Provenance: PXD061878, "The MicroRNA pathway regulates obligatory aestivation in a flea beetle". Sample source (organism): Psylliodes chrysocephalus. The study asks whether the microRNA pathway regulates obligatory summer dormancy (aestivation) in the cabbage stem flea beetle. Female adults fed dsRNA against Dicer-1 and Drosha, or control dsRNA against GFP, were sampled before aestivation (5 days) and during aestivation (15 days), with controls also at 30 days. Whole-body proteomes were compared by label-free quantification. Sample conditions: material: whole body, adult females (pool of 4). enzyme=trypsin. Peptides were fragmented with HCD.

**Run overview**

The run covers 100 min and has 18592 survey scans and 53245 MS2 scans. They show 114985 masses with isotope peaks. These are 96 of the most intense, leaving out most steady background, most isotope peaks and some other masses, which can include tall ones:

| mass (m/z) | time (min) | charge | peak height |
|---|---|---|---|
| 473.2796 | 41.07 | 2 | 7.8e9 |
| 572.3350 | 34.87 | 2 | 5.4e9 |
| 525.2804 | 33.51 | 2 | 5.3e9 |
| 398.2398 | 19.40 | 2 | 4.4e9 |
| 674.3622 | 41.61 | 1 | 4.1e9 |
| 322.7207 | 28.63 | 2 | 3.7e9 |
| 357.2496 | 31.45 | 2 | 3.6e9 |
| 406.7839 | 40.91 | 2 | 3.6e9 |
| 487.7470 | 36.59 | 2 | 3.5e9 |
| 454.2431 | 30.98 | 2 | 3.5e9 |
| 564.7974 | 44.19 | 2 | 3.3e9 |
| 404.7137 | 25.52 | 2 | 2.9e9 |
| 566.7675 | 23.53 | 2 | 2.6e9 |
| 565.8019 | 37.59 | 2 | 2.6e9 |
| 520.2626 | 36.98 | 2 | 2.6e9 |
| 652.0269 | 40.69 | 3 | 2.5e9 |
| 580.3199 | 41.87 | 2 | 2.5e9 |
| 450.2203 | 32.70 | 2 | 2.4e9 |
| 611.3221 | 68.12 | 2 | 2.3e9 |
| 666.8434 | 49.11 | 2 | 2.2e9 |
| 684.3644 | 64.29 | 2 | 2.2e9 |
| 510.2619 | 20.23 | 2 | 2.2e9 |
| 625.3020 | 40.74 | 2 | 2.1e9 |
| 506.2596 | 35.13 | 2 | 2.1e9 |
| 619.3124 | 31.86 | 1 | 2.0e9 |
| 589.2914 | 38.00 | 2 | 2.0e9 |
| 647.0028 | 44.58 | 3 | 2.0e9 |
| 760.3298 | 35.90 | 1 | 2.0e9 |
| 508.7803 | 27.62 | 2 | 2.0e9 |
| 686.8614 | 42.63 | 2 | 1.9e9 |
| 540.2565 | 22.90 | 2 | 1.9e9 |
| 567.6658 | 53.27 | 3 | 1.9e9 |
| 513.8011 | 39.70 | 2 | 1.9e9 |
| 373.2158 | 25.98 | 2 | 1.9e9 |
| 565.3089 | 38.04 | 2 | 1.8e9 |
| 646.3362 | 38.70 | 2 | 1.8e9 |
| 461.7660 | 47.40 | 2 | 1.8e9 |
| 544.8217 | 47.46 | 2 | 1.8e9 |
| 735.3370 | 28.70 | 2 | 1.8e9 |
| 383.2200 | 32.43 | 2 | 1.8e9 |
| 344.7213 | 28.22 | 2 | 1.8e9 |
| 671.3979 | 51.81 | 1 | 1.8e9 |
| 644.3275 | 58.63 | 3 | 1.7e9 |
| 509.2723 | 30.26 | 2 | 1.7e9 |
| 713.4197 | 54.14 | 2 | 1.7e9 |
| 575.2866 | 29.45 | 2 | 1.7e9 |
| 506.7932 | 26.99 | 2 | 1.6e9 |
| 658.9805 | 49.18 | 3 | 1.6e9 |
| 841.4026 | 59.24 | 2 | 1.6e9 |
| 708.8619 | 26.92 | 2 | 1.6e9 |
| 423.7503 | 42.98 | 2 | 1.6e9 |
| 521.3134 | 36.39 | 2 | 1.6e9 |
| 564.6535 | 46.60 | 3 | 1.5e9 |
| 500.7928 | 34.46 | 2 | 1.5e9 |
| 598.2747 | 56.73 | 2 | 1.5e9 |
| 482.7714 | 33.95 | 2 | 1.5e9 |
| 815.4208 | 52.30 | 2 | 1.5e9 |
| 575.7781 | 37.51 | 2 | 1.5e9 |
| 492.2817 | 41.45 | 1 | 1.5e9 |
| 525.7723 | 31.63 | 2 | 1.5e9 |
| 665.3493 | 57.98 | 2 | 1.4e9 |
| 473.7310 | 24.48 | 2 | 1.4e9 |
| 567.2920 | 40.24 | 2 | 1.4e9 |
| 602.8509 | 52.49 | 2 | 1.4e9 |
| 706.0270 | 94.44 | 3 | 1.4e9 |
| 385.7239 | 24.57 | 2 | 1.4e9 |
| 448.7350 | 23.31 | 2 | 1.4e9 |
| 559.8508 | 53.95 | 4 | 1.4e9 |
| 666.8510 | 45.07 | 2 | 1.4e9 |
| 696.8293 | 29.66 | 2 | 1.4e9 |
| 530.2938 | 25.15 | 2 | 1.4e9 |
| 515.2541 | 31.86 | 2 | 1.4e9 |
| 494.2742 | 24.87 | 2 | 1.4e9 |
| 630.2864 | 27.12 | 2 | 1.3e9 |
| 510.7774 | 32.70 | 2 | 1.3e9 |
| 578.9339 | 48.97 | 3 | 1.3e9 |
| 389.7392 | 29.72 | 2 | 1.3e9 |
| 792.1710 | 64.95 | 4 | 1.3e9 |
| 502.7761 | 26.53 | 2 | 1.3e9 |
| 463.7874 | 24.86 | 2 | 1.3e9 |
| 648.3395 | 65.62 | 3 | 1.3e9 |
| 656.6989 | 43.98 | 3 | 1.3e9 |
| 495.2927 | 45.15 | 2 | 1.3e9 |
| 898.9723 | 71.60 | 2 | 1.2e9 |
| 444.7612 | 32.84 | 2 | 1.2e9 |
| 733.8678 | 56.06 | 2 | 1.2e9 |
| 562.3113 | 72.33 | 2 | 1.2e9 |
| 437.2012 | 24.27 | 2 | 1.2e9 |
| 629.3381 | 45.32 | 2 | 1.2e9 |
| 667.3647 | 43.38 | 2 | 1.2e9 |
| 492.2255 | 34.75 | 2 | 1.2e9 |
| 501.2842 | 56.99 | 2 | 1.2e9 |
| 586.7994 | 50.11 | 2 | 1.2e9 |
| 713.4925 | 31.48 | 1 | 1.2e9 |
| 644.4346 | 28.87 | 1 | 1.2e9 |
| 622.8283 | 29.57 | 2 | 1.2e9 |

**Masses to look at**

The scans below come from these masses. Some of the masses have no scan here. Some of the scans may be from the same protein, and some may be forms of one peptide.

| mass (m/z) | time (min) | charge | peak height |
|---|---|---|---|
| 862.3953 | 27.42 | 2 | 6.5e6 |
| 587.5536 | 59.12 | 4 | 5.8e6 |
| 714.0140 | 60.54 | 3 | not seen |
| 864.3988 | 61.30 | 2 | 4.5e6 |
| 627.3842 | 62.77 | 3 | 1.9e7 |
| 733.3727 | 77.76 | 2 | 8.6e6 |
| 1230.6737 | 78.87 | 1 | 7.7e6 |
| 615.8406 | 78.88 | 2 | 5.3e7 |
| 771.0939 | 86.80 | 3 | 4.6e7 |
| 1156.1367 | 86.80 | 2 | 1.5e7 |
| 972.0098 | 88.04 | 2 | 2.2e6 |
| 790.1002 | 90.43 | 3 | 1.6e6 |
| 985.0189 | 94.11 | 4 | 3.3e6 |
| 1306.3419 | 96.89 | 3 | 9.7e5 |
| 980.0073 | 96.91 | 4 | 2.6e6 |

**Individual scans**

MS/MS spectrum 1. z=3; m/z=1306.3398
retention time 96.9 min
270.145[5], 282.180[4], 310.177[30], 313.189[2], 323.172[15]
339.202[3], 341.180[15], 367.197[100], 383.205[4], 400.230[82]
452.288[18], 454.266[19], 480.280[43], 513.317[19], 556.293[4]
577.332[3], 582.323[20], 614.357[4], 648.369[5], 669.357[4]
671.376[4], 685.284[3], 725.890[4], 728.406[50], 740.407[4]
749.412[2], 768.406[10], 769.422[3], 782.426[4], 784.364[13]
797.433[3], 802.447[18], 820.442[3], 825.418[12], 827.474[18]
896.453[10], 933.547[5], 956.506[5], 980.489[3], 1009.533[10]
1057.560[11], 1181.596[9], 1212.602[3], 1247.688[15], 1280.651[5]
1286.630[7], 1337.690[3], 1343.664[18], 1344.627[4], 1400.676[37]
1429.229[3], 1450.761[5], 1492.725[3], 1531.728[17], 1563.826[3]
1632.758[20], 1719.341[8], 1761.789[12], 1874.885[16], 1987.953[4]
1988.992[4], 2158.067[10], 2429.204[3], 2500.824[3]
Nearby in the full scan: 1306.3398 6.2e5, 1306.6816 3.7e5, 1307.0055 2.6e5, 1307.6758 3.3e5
ID: (pyro)-QVVGLPATAIQWGAIGDVGLILETMGGNDTEVGGTLPQR
Estimated confidence: 99%
Source protein: Fatty acid synthase (PSYICH_LOCUS15116, A0A9P0DBQ1)
Peak assignments:
PAT internal 270.145
a3 282.180
b3 310.177
AIQ internal 313.189
a4 339.202
PATA internal 341.180
b4 367.197
y3-NH3 383.205
y3 400.230
a5 452.288
PATAI internal 454.266
b5 480.280
y4 513.317
b6 577.332
PATAIQ internal 582.323
y5 614.357
b7 648.369
y6 671.376
y7 728.406
b8 749.412
b9-H2O 802.447
b9 820.442
y8 827.474
b10 933.547
y9 956.506
y10 1057.560
b12 1247.688
y12 1286.630
y13 1343.664
y14 1400.676
y29^2 1492.725
y15 1531.728
y16 1632.758
y34^2 1719.341
y17 1761.789
y18 1874.885
y19 1987.953
y21 2158.067
y24 2429.204

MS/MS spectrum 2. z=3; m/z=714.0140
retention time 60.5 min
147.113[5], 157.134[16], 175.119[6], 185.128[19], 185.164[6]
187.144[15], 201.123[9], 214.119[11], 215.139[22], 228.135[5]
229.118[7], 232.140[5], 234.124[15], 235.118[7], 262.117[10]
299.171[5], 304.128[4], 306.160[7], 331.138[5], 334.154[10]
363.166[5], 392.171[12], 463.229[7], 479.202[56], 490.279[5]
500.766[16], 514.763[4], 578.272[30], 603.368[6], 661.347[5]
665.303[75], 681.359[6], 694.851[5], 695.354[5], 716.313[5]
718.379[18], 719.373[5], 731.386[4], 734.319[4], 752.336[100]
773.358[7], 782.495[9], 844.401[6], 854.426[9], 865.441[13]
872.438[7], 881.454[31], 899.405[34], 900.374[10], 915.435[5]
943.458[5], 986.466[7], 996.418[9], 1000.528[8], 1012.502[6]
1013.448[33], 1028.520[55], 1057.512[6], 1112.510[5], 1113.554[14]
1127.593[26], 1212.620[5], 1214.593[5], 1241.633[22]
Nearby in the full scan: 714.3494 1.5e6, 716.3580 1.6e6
ID: ALAPHLDYFVNFSSVSC(cam)GR
Estimated confidence: 99%
Source protein: Fatty acid synthase (PSYICH_LOCUS15116, A0A9P0DBQ1)
Peak assignments:
a2 157.134
y1 175.119
b2 185.128
LD-CO internal 201.123
VN internal 214.119
LD internal 229.118
y2 232.140
NF-CO internal 234.124
PH internal 235.118
NF internal 262.117
y3 392.171
PHLD internal 463.229
y4 479.202
b5 490.279
b9^2 514.763
y5 578.272
y6 665.303
b12^2 694.851
b12^2 iso1 695.354
y7-H2O 734.319
y7 752.336
PHLDYF internal 773.358
b8 881.454
y8 899.405
y9-NH3 996.418
a9 1000.528
y9 1013.448
b9 1028.520
y10 1112.510
b10 1127.593
b11 1241.633

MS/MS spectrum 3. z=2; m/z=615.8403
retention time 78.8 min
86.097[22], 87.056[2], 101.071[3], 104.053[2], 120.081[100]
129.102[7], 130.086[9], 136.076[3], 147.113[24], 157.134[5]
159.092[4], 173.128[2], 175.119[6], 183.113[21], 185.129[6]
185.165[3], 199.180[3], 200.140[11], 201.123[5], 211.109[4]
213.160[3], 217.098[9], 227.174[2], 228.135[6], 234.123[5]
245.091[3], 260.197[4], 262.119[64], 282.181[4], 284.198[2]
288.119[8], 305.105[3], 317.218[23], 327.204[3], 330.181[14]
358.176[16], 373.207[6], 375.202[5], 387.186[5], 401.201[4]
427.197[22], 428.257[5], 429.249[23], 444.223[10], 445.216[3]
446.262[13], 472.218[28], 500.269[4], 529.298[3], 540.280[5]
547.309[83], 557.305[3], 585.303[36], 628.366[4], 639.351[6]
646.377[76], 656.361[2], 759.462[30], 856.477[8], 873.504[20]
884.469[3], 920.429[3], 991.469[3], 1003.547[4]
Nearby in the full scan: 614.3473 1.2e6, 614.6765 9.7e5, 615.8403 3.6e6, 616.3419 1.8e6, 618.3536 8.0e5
ID: (pyro)-QVFNLVTEGIK
Estimated confidence: 99%
Source protein: Fatty acid synthase (PSYICH_LOCUS15116, A0A9P0DBQ1)
Peak assignments:
imm(L/I) 86.097
imm(N) 87.056
imm(Q) 101.071
imm(F) 120.081
y1-H2O 129.102
y1-NH3 130.086
y1 147.113
VT-CO internal 173.128
a2 183.113
LV-CO internal 185.165
NL-CO internal 200.140
VT internal 201.123
b2 211.109
LV internal 213.160
NL internal 228.135
FN-CO internal 234.123
y2 260.197
FN internal 262.119
TEG internal 288.119
y3 317.218
NLV internal 327.204
a3 330.181
b3 358.176
FNL internal 375.202
VTEG internal 387.186
TEGI internal 401.201
a4 444.223
y4 446.262
b4 472.218
y5-H2O 529.298
y5 547.309
a5 557.305
b5 585.303
y6-H2O 628.366
y6 646.377
y7 759.462
y8-NH3 856.477
y8 873.504
y9-NH3 1003.547

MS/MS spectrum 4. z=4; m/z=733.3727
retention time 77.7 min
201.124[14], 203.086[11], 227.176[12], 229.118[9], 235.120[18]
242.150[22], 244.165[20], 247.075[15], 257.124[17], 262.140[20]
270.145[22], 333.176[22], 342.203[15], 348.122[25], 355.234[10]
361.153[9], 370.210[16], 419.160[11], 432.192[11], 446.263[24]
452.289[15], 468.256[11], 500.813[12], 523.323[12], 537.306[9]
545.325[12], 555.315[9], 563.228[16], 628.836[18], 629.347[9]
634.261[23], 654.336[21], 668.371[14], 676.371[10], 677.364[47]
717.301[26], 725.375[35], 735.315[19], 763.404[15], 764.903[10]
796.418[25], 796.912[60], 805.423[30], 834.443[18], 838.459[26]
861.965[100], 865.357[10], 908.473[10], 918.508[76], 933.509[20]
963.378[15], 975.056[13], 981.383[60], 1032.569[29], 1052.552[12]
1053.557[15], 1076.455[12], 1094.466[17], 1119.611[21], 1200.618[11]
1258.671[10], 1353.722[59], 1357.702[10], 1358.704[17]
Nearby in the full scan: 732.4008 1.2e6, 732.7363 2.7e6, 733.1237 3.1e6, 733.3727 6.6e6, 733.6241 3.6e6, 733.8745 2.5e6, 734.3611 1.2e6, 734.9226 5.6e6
ID: MASC(cam)LATMDILLQQPHSVVASMVLADK with an M+1 precursor
Estimated confidence: 99%
Source protein: Fatty acid synthase (PSYICH_LOCUS15116, A0A9P0DBQ1)
Peak assignments:
DI-CO internal 201.124
b2 203.086
IL internal 227.176
DI internal 229.118
PH internal 235.120
LQ internal 242.150
MD internal 247.075
QQ internal 257.124
y2 262.140
y3 333.176
DIL internal 342.203
TMD internal 348.122
LLQ internal 355.234
SC(cam)L internal 361.153
LQQ internal 370.210
ATMD internal 419.160
ASC(cam)L internal 432.192
y4 446.263
y5 545.325
b5 563.228
y12^2 628.836
b6 634.261
y6 676.371
y13^2 677.364
b7-H2O 717.301
b7 735.315
y7 763.404
y15-H2O^2 796.418
y15-NH3^2 796.912
y15^2 805.423
y8 834.443
y16^2 861.965
y17^2 918.508
y9 933.509
b9-H2O 963.378
y18^2 975.056
b9 981.383
y10 1032.569
b10-H2O 1076.455
b10 1094.466
y11 1119.611
y13 1353.722

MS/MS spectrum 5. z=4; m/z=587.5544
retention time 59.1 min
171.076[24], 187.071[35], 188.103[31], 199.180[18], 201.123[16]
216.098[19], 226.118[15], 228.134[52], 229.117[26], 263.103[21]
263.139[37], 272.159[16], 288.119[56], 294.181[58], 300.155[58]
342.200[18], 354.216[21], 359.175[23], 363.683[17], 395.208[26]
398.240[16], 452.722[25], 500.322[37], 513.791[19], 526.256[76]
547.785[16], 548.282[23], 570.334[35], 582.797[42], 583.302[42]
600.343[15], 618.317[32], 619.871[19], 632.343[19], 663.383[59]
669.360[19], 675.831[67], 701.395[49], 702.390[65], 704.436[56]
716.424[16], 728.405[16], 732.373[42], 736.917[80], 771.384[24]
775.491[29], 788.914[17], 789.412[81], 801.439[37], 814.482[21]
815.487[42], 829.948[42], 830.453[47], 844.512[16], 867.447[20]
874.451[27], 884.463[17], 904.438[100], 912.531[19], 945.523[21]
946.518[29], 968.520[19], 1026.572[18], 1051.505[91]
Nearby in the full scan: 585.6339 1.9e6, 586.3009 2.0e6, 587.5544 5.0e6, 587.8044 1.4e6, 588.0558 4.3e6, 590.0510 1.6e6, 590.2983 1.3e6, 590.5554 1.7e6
ID: NTTFHGILLDALFDSDSPQKK
Estimated confidence: 99%
Source protein: Fatty acid synthase (PSYICH_LOCUS15116, A0A9P0DBQ1)
Peak assignments:
DA internal 187.071
a2 188.103
LD-CO internal 201.123
b2 216.098
PQ internal 226.118
LD internal 229.117
FD internal 263.103
y5^2 294.181
LDA internal 300.155
LLD internal 342.200
PQK internal 354.216
y7^2 395.208
y8^2 452.722
y4 500.322
y9^2 526.256
b10-H2O^2 547.785
b10-NH3^2 548.282
y10^2 582.797
precursor-NH3^4 583.302
y11^2 618.317
y12^2 675.831
y13^2 732.373
b7 771.384
y14^2 788.914
y7 789.412
b8 884.463
y8 904.438
y9 1051.505

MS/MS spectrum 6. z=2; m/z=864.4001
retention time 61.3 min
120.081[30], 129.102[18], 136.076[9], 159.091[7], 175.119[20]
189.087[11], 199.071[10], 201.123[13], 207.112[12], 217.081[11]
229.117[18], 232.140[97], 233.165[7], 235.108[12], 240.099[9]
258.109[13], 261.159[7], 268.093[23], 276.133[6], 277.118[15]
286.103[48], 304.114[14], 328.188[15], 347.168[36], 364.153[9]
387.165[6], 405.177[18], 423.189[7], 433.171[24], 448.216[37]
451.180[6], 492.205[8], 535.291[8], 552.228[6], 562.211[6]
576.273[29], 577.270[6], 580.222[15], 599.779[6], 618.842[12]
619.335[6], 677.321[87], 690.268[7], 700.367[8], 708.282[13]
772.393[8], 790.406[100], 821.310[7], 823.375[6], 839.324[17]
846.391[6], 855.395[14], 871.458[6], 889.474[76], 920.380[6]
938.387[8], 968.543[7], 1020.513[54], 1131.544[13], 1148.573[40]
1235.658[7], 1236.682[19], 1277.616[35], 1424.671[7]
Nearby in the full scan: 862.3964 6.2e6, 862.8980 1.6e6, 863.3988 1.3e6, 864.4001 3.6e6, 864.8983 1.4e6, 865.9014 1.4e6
ID: DTSFEQMVLTQTN(deam)GR
Estimated confidence: 99%
Source protein: Fatty acid synthase (PSYICH_LOCUS15116, A0A9P0DBQ1)
Peak assignments:
imm(F) 120.081
y1 175.119
a2 189.087
b2-H2O 199.071
SF-CO internal 207.112
b2 217.081
y2 232.140
SF internal 235.108
EQ-H2O internal 240.099
EQ internal 258.109
FE internal 277.118
b3-H2O 286.103
b3 304.114
y3 347.168
SFE internal 364.153
FEQ-H2O internal 387.165
FEQ internal 405.177
a4 423.189
b4-H2O 433.171
y4 448.216
b4 451.180
SFEQ internal 492.205
a5 552.228
b5-H2O 562.211
y5 576.273
b5 580.222
y6 677.321
b6-H2O 690.268
b6 708.282
y7-H2O 772.393
y7 790.406
b7-H2O 821.310
b7 839.324
precursor-H2O^2 855.395
y8-H2O 871.458
y8 889.474
b8-H2O 920.380
b8 938.387
y9 1020.513
y10-NH3 1131.544
y10 1148.573
y11 1277.616

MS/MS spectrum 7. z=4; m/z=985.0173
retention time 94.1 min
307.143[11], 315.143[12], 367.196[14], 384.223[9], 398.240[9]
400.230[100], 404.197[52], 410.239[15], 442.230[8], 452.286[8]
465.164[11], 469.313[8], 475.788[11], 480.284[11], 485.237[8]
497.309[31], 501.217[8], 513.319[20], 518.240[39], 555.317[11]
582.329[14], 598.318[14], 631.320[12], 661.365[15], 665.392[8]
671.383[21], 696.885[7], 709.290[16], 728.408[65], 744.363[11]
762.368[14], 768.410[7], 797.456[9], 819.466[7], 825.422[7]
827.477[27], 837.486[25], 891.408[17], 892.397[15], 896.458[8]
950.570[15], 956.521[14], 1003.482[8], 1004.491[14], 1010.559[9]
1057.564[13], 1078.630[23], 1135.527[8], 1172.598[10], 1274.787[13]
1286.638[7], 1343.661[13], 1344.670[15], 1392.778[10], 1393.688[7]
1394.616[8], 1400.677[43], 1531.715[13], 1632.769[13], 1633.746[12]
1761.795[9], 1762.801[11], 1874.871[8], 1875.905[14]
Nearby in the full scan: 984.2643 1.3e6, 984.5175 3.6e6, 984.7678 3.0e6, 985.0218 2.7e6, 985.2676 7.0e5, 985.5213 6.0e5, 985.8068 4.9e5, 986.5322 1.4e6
ID: QVVGLPATAIQWGAIGDVGLILETMGGNDTEVGGTLPQR with an M+3 precursor
Estimated confidence: 99%
Source protein: Fatty acid synthase (PSYICH_LOCUS15116, A0A9P0DBQ1)
Peak assignments:
QW internal 315.143
b4-NH3 367.196
b4 384.223
y3 400.230
a5 469.313
b5-NH3 480.284
b5 497.309
y4 513.319
PATAIQ internal 582.329
b7 665.392
y6 671.383
y7 728.408
b9-H2O 819.466
y8 827.477
b9 837.486
b10 950.570
y9 956.521
y10 1057.564
b11 1078.630
y11 1172.598
y12 1286.638
y13 1343.661
y13 iso1 1344.670
b14 1392.778
y14 1400.677
y15 1531.715
y16 1632.769
y17 1761.795
y17 iso1 1762.801
y18 1874.871

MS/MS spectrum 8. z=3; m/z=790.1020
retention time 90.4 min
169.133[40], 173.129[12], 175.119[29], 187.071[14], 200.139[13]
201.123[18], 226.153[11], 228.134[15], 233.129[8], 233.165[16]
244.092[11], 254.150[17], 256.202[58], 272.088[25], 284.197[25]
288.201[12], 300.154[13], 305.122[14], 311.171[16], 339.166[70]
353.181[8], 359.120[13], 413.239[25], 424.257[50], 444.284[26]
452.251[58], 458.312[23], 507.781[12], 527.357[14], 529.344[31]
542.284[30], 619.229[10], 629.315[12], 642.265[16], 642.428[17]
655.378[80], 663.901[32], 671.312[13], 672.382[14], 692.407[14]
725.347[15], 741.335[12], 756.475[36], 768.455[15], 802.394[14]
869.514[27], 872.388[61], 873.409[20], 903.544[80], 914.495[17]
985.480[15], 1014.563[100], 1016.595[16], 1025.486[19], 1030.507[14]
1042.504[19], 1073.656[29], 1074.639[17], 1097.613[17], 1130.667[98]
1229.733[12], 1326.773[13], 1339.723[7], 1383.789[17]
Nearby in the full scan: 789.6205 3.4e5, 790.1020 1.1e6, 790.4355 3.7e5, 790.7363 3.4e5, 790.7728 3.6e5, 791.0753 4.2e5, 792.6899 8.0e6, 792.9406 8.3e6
ID: (cam)-LIEESNELGPVGGIFNLAAVLR
Estimated confidence: 65%
Source protein: Fatty acid synthase (PSYICH_LOCUS15116, A0A9P0DBQ1), if the peptide is right
Peak assignments:
y1 175.119
NL-CO internal 200.139
NL internal 228.134
NE internal 244.092
GPV internal 254.150
a2 256.202
b2 284.197
y2 288.201
ELG internal 300.154
GPVG internal 311.171
b3 413.239
PVGGI internal 424.257
y4 458.312
y5 529.344
b4 542.284
b5 629.315
y6 642.428
y13-NH3^2 655.378
y13^2 663.901
y14^2 692.407
b6-H2O 725.347
y7 756.475
b7 872.388
y8 903.544
b8 985.480
b9-NH3 1025.486
b9 1042.504
y10 1073.656
y11 1130.667
y12 1229.733
y13 1326.773
y14 1383.789

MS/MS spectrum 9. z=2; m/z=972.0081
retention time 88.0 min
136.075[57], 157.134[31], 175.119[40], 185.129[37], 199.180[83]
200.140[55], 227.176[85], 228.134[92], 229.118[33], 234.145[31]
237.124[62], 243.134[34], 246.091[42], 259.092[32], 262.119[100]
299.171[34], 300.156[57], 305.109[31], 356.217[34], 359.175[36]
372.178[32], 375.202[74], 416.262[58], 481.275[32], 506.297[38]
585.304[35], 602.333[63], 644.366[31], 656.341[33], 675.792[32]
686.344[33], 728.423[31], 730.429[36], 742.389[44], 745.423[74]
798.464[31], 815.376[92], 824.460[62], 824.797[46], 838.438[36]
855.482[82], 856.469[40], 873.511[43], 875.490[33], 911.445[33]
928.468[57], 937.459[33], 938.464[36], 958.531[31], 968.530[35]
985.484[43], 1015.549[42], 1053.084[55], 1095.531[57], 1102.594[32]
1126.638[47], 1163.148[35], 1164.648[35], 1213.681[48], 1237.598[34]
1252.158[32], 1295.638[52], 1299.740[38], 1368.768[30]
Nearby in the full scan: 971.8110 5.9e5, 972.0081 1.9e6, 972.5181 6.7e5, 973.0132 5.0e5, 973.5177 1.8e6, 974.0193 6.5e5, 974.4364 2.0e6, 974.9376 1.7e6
ID: LIEESNELGPVGGIFNLAA
Estimated confidence: 90%
Source protein: Fatty acid synthase (PSYICH_LOCUS15116, A0A9P0DBQ1)
Peak assignments:
a2 199.180
b2 227.176
GGI internal 228.134
NLA internal 299.171
ELG internal 300.156
b3 356.217
IEE internal 372.178
IFN internal 375.202
b6 686.344
b7 815.376
b8-NH3 911.445
b8 928.468
y10 958.531
b9 985.484
y11 1015.549
b13 1295.638

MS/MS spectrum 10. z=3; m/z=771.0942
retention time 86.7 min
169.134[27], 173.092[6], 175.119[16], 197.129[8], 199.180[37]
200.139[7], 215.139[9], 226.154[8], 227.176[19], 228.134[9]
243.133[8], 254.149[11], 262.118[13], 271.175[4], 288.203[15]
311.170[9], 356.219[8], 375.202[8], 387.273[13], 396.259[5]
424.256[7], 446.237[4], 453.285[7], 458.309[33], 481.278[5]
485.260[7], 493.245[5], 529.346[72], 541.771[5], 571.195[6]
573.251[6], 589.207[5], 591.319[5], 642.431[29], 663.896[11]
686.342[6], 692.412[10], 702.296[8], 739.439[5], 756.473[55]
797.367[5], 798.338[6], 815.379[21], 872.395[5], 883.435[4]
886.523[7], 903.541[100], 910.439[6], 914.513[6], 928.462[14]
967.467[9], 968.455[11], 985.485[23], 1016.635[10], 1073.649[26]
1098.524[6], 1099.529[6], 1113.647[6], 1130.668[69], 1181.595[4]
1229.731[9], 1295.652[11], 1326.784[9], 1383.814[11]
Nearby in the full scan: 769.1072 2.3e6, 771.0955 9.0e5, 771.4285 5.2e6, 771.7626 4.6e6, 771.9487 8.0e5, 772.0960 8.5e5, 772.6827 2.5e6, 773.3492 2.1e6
Against scan 9, the neutral mass is about 368.26 Da heavier. The peaks in common include that scan's b2, b3, b6, b7, b8, b9 and b13. Moved by the same mass: that scan's y10 to 1326.784 (y13 here), y11 to 1383.814 (y14 here).
ID: LIEESNELGPVGGIFNLAAVLR
Estimated confidence: 99%
Source protein: Fatty acid synthase (PSYICH_LOCUS15116, A0A9P0DBQ1)
Peak assignments:
PV-CO internal 169.134
y1 175.119
PV internal 197.129
a2 199.180
NL-CO internal 200.139
IE-CO internal 215.139
b2 227.176
NL internal 228.134
IE internal 243.133
GPV internal 254.149
FN internal 262.118
y2-NH3 271.175
y2 288.203
GPVG internal 311.170
b3 356.219
IFN internal 375.202
y3 387.273
PVGGI internal 424.256
y4 458.309
b4 485.260
y5 529.346
y6 642.431
y13^2 663.896
b6 686.342
y14^2 692.412
y7-NH3 739.439
y7 756.473
b7-H2O 797.367
b7 815.379
y8-NH3 886.523
y8 903.541
b8 928.462
b9-H2O 967.467
b9-NH3 968.455
b9 985.485
y9 1016.635
y10 1073.649
y11-NH3 1113.647
y11 1130.668
b11 1181.595
y12 1229.731
b13 1295.652
y13 1326.784
y14 1383.814

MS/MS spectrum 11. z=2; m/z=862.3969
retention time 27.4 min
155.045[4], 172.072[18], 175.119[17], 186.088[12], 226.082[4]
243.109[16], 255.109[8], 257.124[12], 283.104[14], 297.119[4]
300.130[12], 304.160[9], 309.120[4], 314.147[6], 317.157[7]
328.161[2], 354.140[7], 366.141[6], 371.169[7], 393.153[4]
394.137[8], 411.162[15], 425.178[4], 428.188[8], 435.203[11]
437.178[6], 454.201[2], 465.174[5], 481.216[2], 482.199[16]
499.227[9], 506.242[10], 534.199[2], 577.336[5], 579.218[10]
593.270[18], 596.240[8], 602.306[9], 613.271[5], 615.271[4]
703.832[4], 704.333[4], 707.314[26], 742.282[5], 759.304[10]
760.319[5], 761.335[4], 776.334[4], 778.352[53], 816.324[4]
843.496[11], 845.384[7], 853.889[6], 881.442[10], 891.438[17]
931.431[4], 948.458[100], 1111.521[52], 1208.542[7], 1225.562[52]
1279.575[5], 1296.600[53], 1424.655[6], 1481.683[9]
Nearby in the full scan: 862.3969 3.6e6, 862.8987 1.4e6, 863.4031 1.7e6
ID: GNAGQANYGLANSAMER
Estimated confidence: 99%
Source protein: Fatty acid synthase (PSYICH_LOCUS15116, A0A9P0DBQ1)
Peak assignments:
b2-NH3 155.045
b2 172.072
y1 175.119
NA internal 186.088
b3-NH3 226.082
b3 243.109
AGQ internal 257.124
b4-NH3 283.104
b4 300.130
y2 304.160
QAN internal 314.147
AGQA internal 328.161
NAGQ internal 371.169
b5-NH3 411.162
b5 428.188
y3 435.203
b6-H2O 481.216
b6-NH3 482.199
b6 499.227
y4 506.242
y5 593.270
b7-NH3 596.240
b7 613.271
y13-H2O^2 703.832
y13-H2O^2 iso1 704.333
y6 707.314
b8-NH3 759.304
b8 776.334
y7 778.352
b9-NH3 816.324
precursor-NH3^2 853.889
y8 891.438
y9-NH3 931.431
y9 948.458
y10 1111.521
y11-NH3 1208.542
y11 1225.562
y12-NH3 1279.575
y12 1296.600
y13 1424.655
y14 1481.683

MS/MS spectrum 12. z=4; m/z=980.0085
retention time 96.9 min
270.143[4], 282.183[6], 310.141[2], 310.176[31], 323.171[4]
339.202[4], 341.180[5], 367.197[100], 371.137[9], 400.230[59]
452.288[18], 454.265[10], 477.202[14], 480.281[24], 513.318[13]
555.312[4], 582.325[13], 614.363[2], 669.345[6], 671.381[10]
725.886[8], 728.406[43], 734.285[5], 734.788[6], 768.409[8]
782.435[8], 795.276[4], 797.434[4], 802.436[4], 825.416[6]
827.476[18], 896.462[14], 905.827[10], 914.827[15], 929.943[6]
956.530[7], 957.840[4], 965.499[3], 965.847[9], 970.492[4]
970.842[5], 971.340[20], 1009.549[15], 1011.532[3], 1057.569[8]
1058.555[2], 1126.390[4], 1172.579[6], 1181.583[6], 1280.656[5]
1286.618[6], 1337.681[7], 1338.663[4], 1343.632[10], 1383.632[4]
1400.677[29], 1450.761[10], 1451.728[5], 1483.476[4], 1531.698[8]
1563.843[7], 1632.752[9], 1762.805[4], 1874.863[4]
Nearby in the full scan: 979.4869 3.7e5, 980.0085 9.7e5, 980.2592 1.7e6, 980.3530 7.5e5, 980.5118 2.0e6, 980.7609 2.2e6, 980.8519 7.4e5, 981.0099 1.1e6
Same neutral mass as scan 1, in a different charge state and at about the same time. The peaks in common include that scan's y7, y8, y10, y12, y14, y15, y16 and y18.
ID: (pyro)-QVVGLPATAIQWGAIGDVGLILETMGGNDTEVGGTLPQR
Estimated confidence: 90%
Source protein: Fatty acid synthase (PSYICH_LOCUS15116, A0A9P0DBQ1)
Peak assignments:
PAT internal 270.143
a3 282.183
b3 310.176
a4 339.202
PATA internal 341.180
b4 367.197
y3 400.230
a5 452.288
PATAI internal 454.265
b5 480.281
y4 513.318
PATAIQ internal 582.325
y5 614.363
y6 671.381
y7 728.406
b9-H2O 802.436
y8 827.476
y9 956.530
y10 1057.569
y11 1172.579
y12 1286.618
y13 1343.632
y14-NH3 1383.632
y14 1400.677
y15 1531.698
y16 1632.752
y18 1874.863

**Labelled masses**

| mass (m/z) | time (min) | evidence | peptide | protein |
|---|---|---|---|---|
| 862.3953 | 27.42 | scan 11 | GNAGQANYGLANSAMER | Fatty acid synthase (A0A9P0DBQ1) |
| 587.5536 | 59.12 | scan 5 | NTTFHGILLDALFDSDSPQKK | Fatty acid synthase (A0A9P0DBQ1) |
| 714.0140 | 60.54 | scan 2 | ALAPHLDYFVNFSSVSC(cam)GR | Fatty acid synthase (A0A9P0DBQ1) |
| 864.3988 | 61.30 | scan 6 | DTSFEQMVLTQTN(deam)GR | Fatty acid synthase (A0A9P0DBQ1) |
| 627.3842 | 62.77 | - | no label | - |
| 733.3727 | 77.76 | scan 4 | MASC(cam)LATMDILLQQPHSVVASMVLADK with an M+1 precursor | Fatty acid synthase (A0A9P0DBQ1) |
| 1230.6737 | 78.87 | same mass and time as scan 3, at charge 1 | (pyro)-QVFNLVTEGIK | Fatty acid synthase (A0A9P0DBQ1) |
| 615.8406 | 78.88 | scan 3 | (pyro)-QVFNLVTEGIK | Fatty acid synthase (A0A9P0DBQ1) |
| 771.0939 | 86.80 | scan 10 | LIEESNELGPVGGIFNLAAVLR | Fatty acid synthase (A0A9P0DBQ1) |
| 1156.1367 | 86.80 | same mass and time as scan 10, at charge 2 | LIEESNELGPVGGIFNLAAVLR | Fatty acid synthase (A0A9P0DBQ1) |
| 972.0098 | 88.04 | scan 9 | LIEESNELGPVGGIFNLAA | Fatty acid synthase (A0A9P0DBQ1) |
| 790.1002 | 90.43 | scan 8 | (cam)-LIEESNELGPVGGIFNLAAVLR (uncertain) | Fatty acid synthase (A0A9P0DBQ1), if the peptide is right |
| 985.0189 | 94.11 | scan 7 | QVVGLPATAIQWGAIGDVGLILETMGGNDTEVGGTLPQR with an M+3 precursor | Fatty acid synthase (A0A9P0DBQ1) |
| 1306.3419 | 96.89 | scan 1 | (pyro)-QVVGLPATAIQWGAIGDVGLILETMGGNDTEVGGTLPQR | Fatty acid synthase (A0A9P0DBQ1) |
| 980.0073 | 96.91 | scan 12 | (pyro)-QVVGLPATAIQWGAIGDVGLILETMGGNDTEVGGTLPQR | Fatty acid synthase (A0A9P0DBQ1) |

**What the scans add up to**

- Scans 1, 2, 3, 4, 5, 6, 7, 9, 10, 11 and 12: 9 peptides of Fatty acid synthase (PSYICH_LOCUS15116, A0A9P0DBQ1). These scans cover residues 1616-1630, 1679-1710, 1845-1866, 1898-1933 and 1939-2004 of its 2380 residues. Scan 8 may belong here too.